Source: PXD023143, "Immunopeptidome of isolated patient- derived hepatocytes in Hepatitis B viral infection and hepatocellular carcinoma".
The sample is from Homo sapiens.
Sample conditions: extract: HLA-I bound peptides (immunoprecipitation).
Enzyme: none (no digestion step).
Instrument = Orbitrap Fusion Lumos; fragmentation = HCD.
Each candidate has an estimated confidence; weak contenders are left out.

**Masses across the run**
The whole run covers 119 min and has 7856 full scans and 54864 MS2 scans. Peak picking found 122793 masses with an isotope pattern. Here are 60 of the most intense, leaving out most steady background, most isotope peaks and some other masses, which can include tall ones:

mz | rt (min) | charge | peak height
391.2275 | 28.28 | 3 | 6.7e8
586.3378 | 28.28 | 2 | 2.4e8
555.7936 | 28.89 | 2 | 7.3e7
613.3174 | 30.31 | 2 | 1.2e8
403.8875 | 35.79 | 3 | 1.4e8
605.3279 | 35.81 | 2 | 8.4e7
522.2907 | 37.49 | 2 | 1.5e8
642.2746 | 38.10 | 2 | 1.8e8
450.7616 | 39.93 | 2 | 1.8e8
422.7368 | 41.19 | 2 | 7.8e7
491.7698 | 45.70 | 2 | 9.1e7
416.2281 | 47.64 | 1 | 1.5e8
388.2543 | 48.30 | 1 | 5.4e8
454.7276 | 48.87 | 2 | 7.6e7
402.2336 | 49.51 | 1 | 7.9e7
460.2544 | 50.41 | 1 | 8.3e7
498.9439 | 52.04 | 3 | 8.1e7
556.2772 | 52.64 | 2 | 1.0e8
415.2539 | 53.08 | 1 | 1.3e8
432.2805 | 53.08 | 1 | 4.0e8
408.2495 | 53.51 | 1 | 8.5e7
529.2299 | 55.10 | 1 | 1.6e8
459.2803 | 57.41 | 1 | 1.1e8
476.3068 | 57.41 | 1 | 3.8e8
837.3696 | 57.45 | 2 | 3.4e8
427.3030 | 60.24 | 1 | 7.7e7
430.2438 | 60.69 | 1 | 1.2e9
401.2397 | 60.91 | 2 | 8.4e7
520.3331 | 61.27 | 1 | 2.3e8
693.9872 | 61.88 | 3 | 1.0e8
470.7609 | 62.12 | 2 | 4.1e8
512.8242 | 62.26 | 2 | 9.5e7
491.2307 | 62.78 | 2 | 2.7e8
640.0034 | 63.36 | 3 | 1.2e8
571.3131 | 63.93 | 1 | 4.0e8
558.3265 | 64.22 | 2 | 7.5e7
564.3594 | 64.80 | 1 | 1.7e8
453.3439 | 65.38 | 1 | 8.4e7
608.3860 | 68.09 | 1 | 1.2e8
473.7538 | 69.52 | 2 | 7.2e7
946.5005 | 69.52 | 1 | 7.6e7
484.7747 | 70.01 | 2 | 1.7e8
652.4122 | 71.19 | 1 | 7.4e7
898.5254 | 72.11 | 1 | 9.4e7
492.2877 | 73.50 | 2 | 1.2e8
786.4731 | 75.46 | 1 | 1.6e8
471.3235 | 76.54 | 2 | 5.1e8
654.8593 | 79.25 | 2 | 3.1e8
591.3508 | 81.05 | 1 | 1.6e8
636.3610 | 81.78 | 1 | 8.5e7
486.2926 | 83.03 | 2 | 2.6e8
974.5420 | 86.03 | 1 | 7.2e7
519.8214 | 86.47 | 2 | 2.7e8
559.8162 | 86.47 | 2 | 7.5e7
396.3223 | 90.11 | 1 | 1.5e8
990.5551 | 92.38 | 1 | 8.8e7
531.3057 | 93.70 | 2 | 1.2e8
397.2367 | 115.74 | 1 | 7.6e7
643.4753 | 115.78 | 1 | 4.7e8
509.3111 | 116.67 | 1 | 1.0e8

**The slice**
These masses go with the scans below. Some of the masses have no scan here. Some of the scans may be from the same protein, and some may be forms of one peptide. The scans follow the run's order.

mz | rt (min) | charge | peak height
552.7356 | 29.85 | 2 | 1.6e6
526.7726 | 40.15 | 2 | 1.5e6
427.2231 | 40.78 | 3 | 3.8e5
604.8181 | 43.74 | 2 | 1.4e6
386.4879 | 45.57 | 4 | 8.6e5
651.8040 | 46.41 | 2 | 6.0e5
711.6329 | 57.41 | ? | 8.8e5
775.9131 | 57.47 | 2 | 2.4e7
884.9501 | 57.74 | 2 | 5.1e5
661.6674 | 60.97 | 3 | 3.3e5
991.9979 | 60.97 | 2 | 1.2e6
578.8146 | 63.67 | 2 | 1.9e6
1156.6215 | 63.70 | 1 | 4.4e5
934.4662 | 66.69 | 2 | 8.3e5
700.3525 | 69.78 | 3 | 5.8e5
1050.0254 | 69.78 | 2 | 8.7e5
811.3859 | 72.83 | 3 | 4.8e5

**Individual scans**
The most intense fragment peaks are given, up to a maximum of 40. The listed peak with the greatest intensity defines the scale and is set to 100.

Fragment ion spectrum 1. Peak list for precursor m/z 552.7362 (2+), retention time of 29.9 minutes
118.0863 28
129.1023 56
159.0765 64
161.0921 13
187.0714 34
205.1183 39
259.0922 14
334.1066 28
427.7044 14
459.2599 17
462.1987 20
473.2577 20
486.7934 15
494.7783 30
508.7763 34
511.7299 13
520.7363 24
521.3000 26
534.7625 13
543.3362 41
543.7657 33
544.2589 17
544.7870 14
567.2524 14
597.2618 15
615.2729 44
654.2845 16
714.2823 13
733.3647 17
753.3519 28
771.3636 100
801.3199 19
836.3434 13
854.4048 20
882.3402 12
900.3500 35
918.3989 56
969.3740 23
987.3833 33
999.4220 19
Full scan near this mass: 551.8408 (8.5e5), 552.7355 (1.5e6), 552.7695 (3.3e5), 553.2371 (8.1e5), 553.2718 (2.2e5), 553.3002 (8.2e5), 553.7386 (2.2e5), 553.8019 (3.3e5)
Matches:
- DAM(+15.99)GVHTGDSV, high, 99%
From: Carbamoyl-phosphate synthase [ammonia], mitochondrial (CPS1, P31327)
Assignments:
m/z 771.3636: y8
m/z 159.0765: a2
m/z 918.3989: y9
m/z 615.2729: y6
m/z 205.1183: y2
m/z 900.3500: b9
m/z 187.0714: b2
m/z 987.3833: b10
m/z 118.0863: y1
m/z 334.1066: b3
m/z 753.3519: y8-H2O
m/z 520.7363: p-CH4SO^2+
m/z 969.3740: b10-H2O
m/z 854.4048: y9-CH4SO
m/z 597.2618: y6-H2O
m/z 882.3402: b9-H2O

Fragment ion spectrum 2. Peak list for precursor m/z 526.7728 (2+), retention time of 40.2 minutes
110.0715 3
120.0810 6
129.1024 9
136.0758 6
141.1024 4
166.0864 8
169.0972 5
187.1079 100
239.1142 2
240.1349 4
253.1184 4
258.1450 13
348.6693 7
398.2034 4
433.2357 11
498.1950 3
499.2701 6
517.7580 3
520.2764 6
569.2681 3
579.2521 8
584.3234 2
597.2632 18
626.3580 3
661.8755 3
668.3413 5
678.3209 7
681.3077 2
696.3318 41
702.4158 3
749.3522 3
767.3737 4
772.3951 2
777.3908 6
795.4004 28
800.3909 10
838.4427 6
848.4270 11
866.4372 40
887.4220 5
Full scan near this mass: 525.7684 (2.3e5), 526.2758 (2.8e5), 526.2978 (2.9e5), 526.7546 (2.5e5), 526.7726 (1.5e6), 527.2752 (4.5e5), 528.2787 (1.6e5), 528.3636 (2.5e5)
Matches:
- HTGDSVVVAPA, high, 99%
From: Carbamoyl-phosphate synthase [ammonia], mitochondrial (CPS1, P31327)
Assignments:
m/z 187.1079: y2
m/z 696.3318: b7
m/z 866.4372: b9
m/z 795.4004: b8
m/z 597.2632: b6
m/z 258.1450: y3
m/z 848.4270: b9-H2O
m/z 579.2521: b6-H2O
m/z 678.3209: b7-H2O
m/z 348.6693: b7^2+
m/z 838.4427: a9
m/z 777.3908: b8-H2O
m/z 668.3413: a7
m/z 169.0972: y2-H2O
m/z 398.2034: b8^2+
m/z 240.1349: y3-H2O
m/z 569.2681: a6
m/z 110.0715: immonium H
m/z 498.1950: b5
m/z 239.1142: b2

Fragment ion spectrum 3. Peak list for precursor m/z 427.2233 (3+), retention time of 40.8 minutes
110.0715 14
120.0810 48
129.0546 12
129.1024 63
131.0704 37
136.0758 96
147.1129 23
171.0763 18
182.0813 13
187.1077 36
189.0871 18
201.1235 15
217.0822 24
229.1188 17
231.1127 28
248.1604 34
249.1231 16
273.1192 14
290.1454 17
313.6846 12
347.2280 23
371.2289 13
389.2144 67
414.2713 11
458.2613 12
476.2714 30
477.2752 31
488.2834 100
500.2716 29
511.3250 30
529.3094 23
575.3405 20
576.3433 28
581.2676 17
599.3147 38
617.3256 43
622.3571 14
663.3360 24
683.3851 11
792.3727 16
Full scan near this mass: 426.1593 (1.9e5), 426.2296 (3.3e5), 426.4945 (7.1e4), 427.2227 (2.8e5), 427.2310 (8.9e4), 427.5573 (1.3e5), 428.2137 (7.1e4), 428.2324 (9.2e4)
Matches:
- KEIEYEVVRD, high, 99%
From: Carbamoyl-phosphate synthase [ammonia], mitochondrial (CPS1, P31327) (or a close relative)
Assignments:
m/z 488.2834: y4
m/z 136.0758: immonium Y
m/z 389.2144: y3
m/z 617.3256: y5
m/z 599.3147: y5-H2O
m/z 500.2716: b4
m/z 663.3360: b5
m/z 229.1188: int EV
m/z 290.1454: y2
m/z 792.3727: b6
m/z 201.1235: int EV-CO
m/z 273.1192: y2-NH3
m/z 371.2289: b3

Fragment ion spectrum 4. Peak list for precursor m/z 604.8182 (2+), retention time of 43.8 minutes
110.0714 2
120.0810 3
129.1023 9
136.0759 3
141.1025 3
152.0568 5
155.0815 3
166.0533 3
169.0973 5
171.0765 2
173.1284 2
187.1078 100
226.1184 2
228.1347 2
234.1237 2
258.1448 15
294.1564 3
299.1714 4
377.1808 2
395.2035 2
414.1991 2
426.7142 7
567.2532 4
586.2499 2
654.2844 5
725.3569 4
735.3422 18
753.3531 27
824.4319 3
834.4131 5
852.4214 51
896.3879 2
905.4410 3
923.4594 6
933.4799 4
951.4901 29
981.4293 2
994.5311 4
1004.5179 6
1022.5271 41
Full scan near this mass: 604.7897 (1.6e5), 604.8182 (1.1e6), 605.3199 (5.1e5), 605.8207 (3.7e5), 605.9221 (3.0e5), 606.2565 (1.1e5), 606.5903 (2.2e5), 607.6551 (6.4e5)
Relative to scan 2, this peptide measures about 156.09 Da heavier. Recurring here: scan 2's y2 and y3. Shifted by that mass, divided by the ion's charge: scan 2's b2 to 395.2035 (b4 here), b5 to 654.2844 (b7 here), b6 to 753.3531 (b8 here), b7 to 852.4214 (b9 here), b7^2+ to 426.7142 (b9^2+ here).
Matches:
- GVHTGDSVVVAPA, high, 99%
From: Carbamoyl-phosphate synthase [ammonia], mitochondrial (CPS1, P31327)
Assignments:
m/z 187.1078: y2
m/z 852.4214: b9
m/z 1022.5271: b11
m/z 951.4901: b10
m/z 753.3531: b8
m/z 735.3422: b8-H2O
m/z 258.1448: y3
m/z 129.1023: a2
m/z 426.7142: b9^2+
m/z 1004.5179: b11-H2O
m/z 654.2844: b7
m/z 834.4131: b9-H2O
m/z 169.0973: y2-H2O
m/z 725.3569: a8
m/z 933.4799: b10-H2O
m/z 567.2532: b6
m/z 994.5311: a11
m/z 824.4319: a9
m/z 294.1564: b3
m/z 377.1808: b8^2+
m/z 110.0714: immonium H
m/z 395.2035: b4

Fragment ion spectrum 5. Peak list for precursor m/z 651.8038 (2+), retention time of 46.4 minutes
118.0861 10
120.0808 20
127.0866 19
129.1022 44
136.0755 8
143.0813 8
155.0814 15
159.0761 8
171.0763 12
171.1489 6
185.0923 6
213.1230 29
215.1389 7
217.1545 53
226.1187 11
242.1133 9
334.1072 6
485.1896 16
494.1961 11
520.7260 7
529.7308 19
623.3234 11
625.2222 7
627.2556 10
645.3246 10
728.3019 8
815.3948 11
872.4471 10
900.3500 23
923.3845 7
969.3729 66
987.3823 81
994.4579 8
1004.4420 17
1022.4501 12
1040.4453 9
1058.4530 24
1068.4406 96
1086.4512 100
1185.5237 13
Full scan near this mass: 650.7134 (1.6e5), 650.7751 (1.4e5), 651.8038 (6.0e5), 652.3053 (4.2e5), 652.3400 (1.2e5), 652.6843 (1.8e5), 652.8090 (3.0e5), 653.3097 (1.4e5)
Compared with scan 1, the neutral mass is about 198.14 Da heavier. The peaks in common include that scan's b3, b9, b10 and y1.
Matches:
- DAM(+15.99)GVHTGDSVVV, high, 99%
From: Carbamoyl-phosphate synthase [ammonia], mitochondrial (CPS1, P31327)
Assignments:
m/z 1086.4512: b11
m/z 1068.4406: b11-H2O
m/z 987.3823: b10
m/z 969.3729: b10-H2O
m/z 217.1545: y2
m/z 1058.4530: a11
m/z 900.3500: b9
m/z 485.1896: b10-H2O^2+
m/z 1185.5237: b12
m/z 1022.4501: b11-CH4SO
m/z 494.1961: b10^2+
m/z 118.0861: y1
m/z 627.2556: b6
m/z 728.3019: b7
m/z 159.0761: a2
m/z 923.3845: b10-CH4SO
m/z 334.1072: b3

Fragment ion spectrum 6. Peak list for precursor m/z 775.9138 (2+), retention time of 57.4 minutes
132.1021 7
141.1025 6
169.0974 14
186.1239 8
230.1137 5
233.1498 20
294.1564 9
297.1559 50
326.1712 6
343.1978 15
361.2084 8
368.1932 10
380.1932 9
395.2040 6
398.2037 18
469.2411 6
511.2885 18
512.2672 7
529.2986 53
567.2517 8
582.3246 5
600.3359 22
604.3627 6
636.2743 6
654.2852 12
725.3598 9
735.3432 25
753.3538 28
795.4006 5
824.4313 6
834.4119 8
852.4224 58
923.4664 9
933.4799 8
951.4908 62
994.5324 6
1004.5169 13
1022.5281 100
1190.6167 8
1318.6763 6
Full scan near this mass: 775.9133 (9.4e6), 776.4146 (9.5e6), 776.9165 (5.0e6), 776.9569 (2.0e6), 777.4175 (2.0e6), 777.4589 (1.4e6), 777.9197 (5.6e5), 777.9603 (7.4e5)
Against scan 4, the neutral mass is about 342.19 Da heavier. Recurring here: that scan's b3, b4, b6, b7, b8, b9, b10 and b11. Shifted by that mass: that scan's y2 to 529.2986 (y5 here), y3 to 600.3359 (y6 here).
Matches:
- GVHTGDSVVVAPAQTL, high, 99%
From: Carbamoyl-phosphate synthase [ammonia], mitochondrial (CPS1, P31327)
Assignments:
m/z 1022.5281: b11
m/z 951.4908: b10
m/z 852.4224: b9
m/z 529.2986: y5
m/z 297.1559: int PAQ
m/z 753.3538: b8
m/z 735.3432: b8-H2O
m/z 600.3359: y6
m/z 233.1498: y2
m/z 398.2037: int PAQT
m/z 511.2885: y5-H2O
m/z 343.1978: y3-H2O
m/z 169.0974: int AP
m/z 1004.5169: b11-H2O
m/z 654.2852: b7
m/z 368.1932: int APAQ
m/z 294.1564: b3
m/z 725.3598: a8
m/z 933.4799: b10-H2O
m/z 834.4119: b9-H2O
m/z 1190.6167: b13
m/z 567.2517: b6
m/z 361.2084: y3
m/z 132.1021: y1
m/z 512.2672: y5-NH3
m/z 994.5324: a11
m/z 636.2743: b7-H2O
m/z 141.1025: int AP-CO
m/z 395.2040: b4
m/z 1318.6763: b14
m/z 824.4313: a9
m/z 230.1137: int QT
m/z 582.3246: y6-H2O

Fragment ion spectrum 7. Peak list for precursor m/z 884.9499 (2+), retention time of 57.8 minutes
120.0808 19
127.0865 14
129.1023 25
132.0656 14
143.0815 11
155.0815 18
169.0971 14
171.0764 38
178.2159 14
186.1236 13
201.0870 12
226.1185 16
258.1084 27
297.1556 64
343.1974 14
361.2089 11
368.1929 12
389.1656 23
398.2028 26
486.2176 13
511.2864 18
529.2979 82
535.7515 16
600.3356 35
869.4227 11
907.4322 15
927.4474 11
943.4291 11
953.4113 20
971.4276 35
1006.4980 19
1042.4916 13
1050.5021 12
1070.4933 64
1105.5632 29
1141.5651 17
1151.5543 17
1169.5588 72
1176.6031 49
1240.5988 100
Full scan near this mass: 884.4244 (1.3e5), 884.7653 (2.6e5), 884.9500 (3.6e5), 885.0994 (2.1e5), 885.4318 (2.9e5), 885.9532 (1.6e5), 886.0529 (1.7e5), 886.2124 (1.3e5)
Relative to scan 6, the neutral mass is about 218.07 Da heavier. The peaks in common include that scan's y3, y5 and y6. Moved by the same mass: scan 6's b8 to 971.4276 (b10 here), b9 to 1070.4933 (b11 here), b10 to 1169.5588 (b12 here), b11 to 1240.5988 (b13 here).
Matches:
- AM(+15.99)GVHTGDSVVVAPAQTL, fairly high, 90%
From: Carbamoyl-phosphate synthase [ammonia], mitochondrial (CPS1, P31327)
Assignments:
m/z 1240.5988: b13
m/z 529.2979: y5
m/z 1169.5588: b12
m/z 1070.4933: b11
m/z 297.1556: int PAQ
m/z 1176.6031: b13-CH4SO
m/z 971.4276: b10
m/z 600.3356: y6
m/z 1105.5632: b12-CH4SO
m/z 398.2028: int PAQT
m/z 953.4113: b10-H2O
m/z 1006.4980: b11-CH4SO
m/z 155.0815: b2-CH4SO
m/z 511.2864: y5-H2O
m/z 1151.5543: b12-H2O
m/z 1141.5651: a12
m/z 535.7515: b11^2+
m/z 907.4322: b10-CH4SO
m/z 343.1974: y3-H2O
m/z 169.0971: int AP
m/z 486.2176: b10^2+
m/z 368.1929: int APAQ
m/z 943.4291: a10
m/z 361.2089: y3

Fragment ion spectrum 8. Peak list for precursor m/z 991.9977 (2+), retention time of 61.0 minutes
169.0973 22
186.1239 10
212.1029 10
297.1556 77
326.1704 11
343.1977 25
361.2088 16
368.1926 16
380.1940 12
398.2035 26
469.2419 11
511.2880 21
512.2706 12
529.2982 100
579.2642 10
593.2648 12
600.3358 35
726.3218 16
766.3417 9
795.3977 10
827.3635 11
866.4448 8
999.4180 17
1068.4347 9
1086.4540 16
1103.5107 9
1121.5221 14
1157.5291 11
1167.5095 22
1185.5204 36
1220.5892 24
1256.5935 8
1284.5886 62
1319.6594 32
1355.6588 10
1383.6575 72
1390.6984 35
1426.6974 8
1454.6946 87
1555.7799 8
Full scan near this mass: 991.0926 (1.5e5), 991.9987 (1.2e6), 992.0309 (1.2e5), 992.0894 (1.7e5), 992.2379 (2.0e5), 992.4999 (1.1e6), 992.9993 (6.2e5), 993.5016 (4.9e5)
Relative to scan 7, the neutral mass is about 214.10 Da heavier. Recurring here: that scan's y3, y5 and y6. Moved by the same mass, divided by the ion's charge: scan 7's b10 to 1185.5204 (b12 here), b10^2+ to 593.2648 (b12^2+ here), b11 to 1284.5886 (b13 here), b12 to 1383.6575 (b14 here), b13 to 1454.6946 (b15 here).
Matches:
- VDAM(+15.99)GVHTGDSVVVAPAQTL, fairly high, 90%
From: Carbamoyl-phosphate synthase [ammonia], mitochondrial (CPS1, P31327)
Assignments:
m/z 529.2982: y5
m/z 1454.6946: b15
m/z 297.1556: int PAQ
m/z 1383.6575: b14
m/z 1284.5886: b13
m/z 1185.5204: b12
m/z 1390.6984: b15-CH4SO
m/z 600.3358: y6
m/z 1319.6594: b14-CH4SO
m/z 398.2035: int PAQT
m/z 343.1977: y3-H2O
m/z 1220.5892: b13-CH4SO
m/z 1167.5095: b12-H2O
m/z 169.0973: int AP
m/z 511.2880: y5-H2O
m/z 999.4180: b10
m/z 726.3218: b7
m/z 368.1926: int APAQ
m/z 1086.4540: b11
m/z 361.2088: y3
m/z 1121.5221: b12-CH4SO
m/z 593.2648: b12^2+
m/z 512.2706: y5-NH3
m/z 1157.5291: a12
m/z 1355.6588: a14
m/z 1068.4347: b11-H2O
m/z 1256.5935: a13
m/z 1426.6974: a15

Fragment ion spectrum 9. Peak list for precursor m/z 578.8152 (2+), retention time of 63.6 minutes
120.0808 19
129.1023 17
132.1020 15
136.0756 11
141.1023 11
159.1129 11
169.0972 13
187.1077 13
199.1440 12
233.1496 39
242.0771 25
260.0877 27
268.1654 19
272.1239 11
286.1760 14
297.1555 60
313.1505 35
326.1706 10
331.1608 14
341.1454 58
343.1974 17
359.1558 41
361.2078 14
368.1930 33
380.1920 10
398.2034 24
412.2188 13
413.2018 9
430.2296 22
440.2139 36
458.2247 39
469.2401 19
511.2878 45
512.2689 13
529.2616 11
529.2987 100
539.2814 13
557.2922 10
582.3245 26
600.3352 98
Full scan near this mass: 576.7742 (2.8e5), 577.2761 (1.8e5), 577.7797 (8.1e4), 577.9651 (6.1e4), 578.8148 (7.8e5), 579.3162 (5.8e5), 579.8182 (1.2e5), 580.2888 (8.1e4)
Against scan 6, the neutral mass is about 394.20 Da lighter. Shared peaks include scan 6's y1, y2, y3, y5 and y6. Shifted by that mass: scan 6's b7 to 260.0877 (b3 here), b8 to 359.1558 (b4 here), b9 to 458.2247 (b5 here), b10 to 557.2922 (b6 here).
Matches:
- GDSVVVAPAQTL, high, 99%
From: Carbamoyl-phosphate synthase [ammonia], mitochondrial (CPS1, P31327)
Assignments:
m/z 529.2987: y5
m/z 600.3352: y6
m/z 297.1555: int PAQ
m/z 341.1454: b4-H2O
m/z 511.2878: y5-H2O
m/z 359.1558: b4
m/z 233.1496: y2
m/z 458.2247: b5
m/z 440.2139: b5-H2O
m/z 368.1930: int APAQ
m/z 260.0877: b3
m/z 582.3245: y6-H2O
m/z 242.0771: b3-H2O
m/z 398.2034: int PAQT
m/z 430.2296: a5
m/z 268.1654: int VAP
m/z 343.1974: y3-H2O
m/z 132.1020: y1
m/z 331.1608: a4
m/z 286.1760: int SVV
m/z 361.2078: y3
m/z 512.2689: y5-NH3
m/z 169.0972: int AP
m/z 187.1077: int SV
m/z 539.2814: b6-H2O
m/z 199.1440: int VV
m/z 141.1023: int AP-CO
m/z 159.1129: int SV-CO
m/z 557.2922: b6

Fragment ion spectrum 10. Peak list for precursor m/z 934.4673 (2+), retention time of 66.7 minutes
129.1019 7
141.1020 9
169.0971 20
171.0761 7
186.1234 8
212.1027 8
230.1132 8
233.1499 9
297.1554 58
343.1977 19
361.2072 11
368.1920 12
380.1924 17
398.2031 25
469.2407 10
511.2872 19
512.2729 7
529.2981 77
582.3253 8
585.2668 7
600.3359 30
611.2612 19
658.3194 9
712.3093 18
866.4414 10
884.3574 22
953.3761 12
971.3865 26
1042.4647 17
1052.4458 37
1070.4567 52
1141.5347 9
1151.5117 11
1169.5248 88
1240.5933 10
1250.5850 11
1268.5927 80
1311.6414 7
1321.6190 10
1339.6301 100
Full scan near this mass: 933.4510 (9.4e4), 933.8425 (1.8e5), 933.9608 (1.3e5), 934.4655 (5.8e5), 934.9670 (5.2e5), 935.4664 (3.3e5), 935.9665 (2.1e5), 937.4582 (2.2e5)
Against scan 6, the neutral mass is about 317.11 Da heavier. Recurring here: scan 6's y2, y3, y5 and y6. Moved by the same mass: scan 6's b3 to 611.2612 (b6 here), b4 to 712.3093 (b7 here), b6 to 884.3574 (b9 here), b7 to 971.3865 (b10 here), b8 to 1070.4567 (b11 here).
Matches:
- DAMGVHTGDSVVVAPAQTL, high, 99%
From: Carbamoyl-phosphate synthase [ammonia], mitochondrial (CPS1, P31327)
Assignments:
m/z 1339.6301: b14
m/z 1169.5248: b12
m/z 1268.5927: b13
m/z 529.2981: y5
m/z 297.1554: int PAQ
m/z 1070.4567: b11
m/z 1052.4458: b11-H2O
m/z 600.3359: y6
m/z 971.3865: b10
m/z 398.2031: int PAQT
m/z 884.3574: b9
m/z 169.0971: int AP
m/z 511.2872: y5-H2O
m/z 611.2612: b6
m/z 343.1977: y3-H2O
m/z 712.3093: b7
m/z 1042.4647: a11
m/z 368.1920: int APAQ
m/z 953.3761: b10-H2O
m/z 1151.5117: b12-H2O
m/z 361.2072: y3
m/z 1250.5850: b13-H2O
m/z 1240.5933: a13
m/z 1321.6190: b14-H2O
m/z 141.1020: int AP-CO
m/z 1141.5347: a12
m/z 233.1499: y2
m/z 230.1132: int QT
m/z 212.1027: int QT-H2O
m/z 582.3253: y6-H2O
m/z 1311.6414: a14
m/z 585.2668: b12^2+
m/z 512.2729: y5-NH3

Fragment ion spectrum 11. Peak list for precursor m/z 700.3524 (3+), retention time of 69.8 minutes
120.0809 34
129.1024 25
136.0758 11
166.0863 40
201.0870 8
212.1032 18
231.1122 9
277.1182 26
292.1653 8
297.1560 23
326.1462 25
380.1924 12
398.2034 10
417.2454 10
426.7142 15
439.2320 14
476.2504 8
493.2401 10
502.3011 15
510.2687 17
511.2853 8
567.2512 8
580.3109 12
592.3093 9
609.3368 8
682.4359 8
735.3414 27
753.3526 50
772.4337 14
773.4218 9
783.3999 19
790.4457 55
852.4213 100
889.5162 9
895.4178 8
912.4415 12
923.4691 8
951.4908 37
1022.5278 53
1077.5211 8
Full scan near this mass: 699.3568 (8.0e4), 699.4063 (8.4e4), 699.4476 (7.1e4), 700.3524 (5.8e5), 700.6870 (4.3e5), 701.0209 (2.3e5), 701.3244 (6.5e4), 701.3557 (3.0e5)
Against scan 6, the neutral mass is about 548.22 Da heavier. Shared peaks include that scan's b6, b8, b9, b10 and b11. Shifted by that mass: that scan's y5 to 1077.5211 (y10 here).
Matches:
- GVHTGDSVVVAPAQTLSNAEF, fairly high, 90%
From: Carbamoyl-phosphate synthase [ammonia], mitochondrial (CPS1, P31327)
Assignments:
m/z 852.4213: b9
m/z 1022.5278: b11
m/z 753.3526: b8
m/z 166.0863: y1
m/z 951.4908: b10
m/z 120.0809: immonium F
m/z 735.3414: b8-H2O
m/z 277.1182: y2-H2O
m/z 129.1024: a2
m/z 297.1560: int PAQ
m/z 426.7142: b9^2+
m/z 398.2034: int PAQT
m/z 201.0870: int AE
m/z 511.2853: int PAQTL
m/z 1077.5211: y10
m/z 476.2504: b10^2+
m/z 567.2512: b6

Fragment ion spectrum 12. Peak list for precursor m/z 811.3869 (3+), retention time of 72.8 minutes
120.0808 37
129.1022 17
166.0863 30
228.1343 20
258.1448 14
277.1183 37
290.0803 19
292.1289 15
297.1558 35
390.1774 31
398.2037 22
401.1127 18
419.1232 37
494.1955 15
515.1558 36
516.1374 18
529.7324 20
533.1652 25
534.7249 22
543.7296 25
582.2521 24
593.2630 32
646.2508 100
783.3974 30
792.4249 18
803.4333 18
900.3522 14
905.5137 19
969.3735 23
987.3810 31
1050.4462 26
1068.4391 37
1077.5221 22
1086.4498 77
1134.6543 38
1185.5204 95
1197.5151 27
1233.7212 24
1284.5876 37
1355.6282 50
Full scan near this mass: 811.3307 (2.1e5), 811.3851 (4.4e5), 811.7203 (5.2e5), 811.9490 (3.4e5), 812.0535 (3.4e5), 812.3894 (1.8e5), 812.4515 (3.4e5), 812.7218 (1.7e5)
Relative to scan 5, this peptide measures about 1129.55 Da heavier. Recurring here: scan 5's b9, b10, b10^2+, b11 and b12.
Matches:
- DAM(+15.99)GVHTGDSVVVAPAQTLSNAEF, fairly high, 90%
From: Carbamoyl-phosphate synthase [ammonia], mitochondrial (CPS1, P31327)
Assignments:
m/z 1185.5204: b12
m/z 1086.4498: b11
m/z 1355.6282: b14
m/z 277.1183: y2-H2O
m/z 1068.4391: b11-H2O
m/z 120.0808: immonium F
m/z 1284.5876: b13
m/z 297.1558: int PAQ
m/z 593.2630: b12^2+
m/z 987.3810: b10
m/z 166.0863: y1
m/z 543.7296: b11^2+
m/z 969.3735: b10-H2O
m/z 1077.5221: y10
m/z 534.7249: b11-H2O^2+
m/z 398.2037: int PAQT
m/z 494.1955: b10^2+
m/z 900.3522: b9

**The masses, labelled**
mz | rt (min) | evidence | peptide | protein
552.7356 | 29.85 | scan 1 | DAM(+15.99)GVHTGDSV | CPS1
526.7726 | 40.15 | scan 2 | HTGDSVVVAPA | CPS1
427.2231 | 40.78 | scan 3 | KEIEYEVVRD | CPS1 (or a close relative)
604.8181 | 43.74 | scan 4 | GVHTGDSVVVAPA | CPS1
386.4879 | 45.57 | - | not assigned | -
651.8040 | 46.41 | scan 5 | DAM(+15.99)GVHTGDSVVV | CPS1
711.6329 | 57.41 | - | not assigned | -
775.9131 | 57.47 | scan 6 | GVHTGDSVVVAPAQTL | CPS1
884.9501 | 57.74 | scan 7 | AM(+15.99)GVHTGDSVVVAPAQTL | CPS1
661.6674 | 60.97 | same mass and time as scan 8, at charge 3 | VDAM(+15.99)GVHTGDSVVVAPAQTL | CPS1
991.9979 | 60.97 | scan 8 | VDAM(+15.99)GVHTGDSVVVAPAQTL | CPS1
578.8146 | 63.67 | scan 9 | GDSVVVAPAQTL | CPS1
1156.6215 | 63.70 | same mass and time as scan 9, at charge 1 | GDSVVVAPAQTL | CPS1
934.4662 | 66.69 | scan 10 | DAMGVHTGDSVVVAPAQTL | CPS1
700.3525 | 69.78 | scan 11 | GVHTGDSVVVAPAQTLSNAEF | CPS1
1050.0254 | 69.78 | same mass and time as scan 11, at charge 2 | GVHTGDSVVVAPAQTLSNAEF | CPS1
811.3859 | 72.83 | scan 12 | DAM(+15.99)GVHTGDSVVVAPAQTLSNAEF | CPS1

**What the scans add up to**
- Scans 1, 2, 3, 4, 5, 6, 7, 8, 9, 10, 11 and 12: 12 peptides of Carbamoyl-phosphate synthase [ammonia], mitochondrial (CPS1, P31327). These scans cover residues 630-639 and 653-677 of its 1500 residues. 1 of the peptides could also come from a close relative.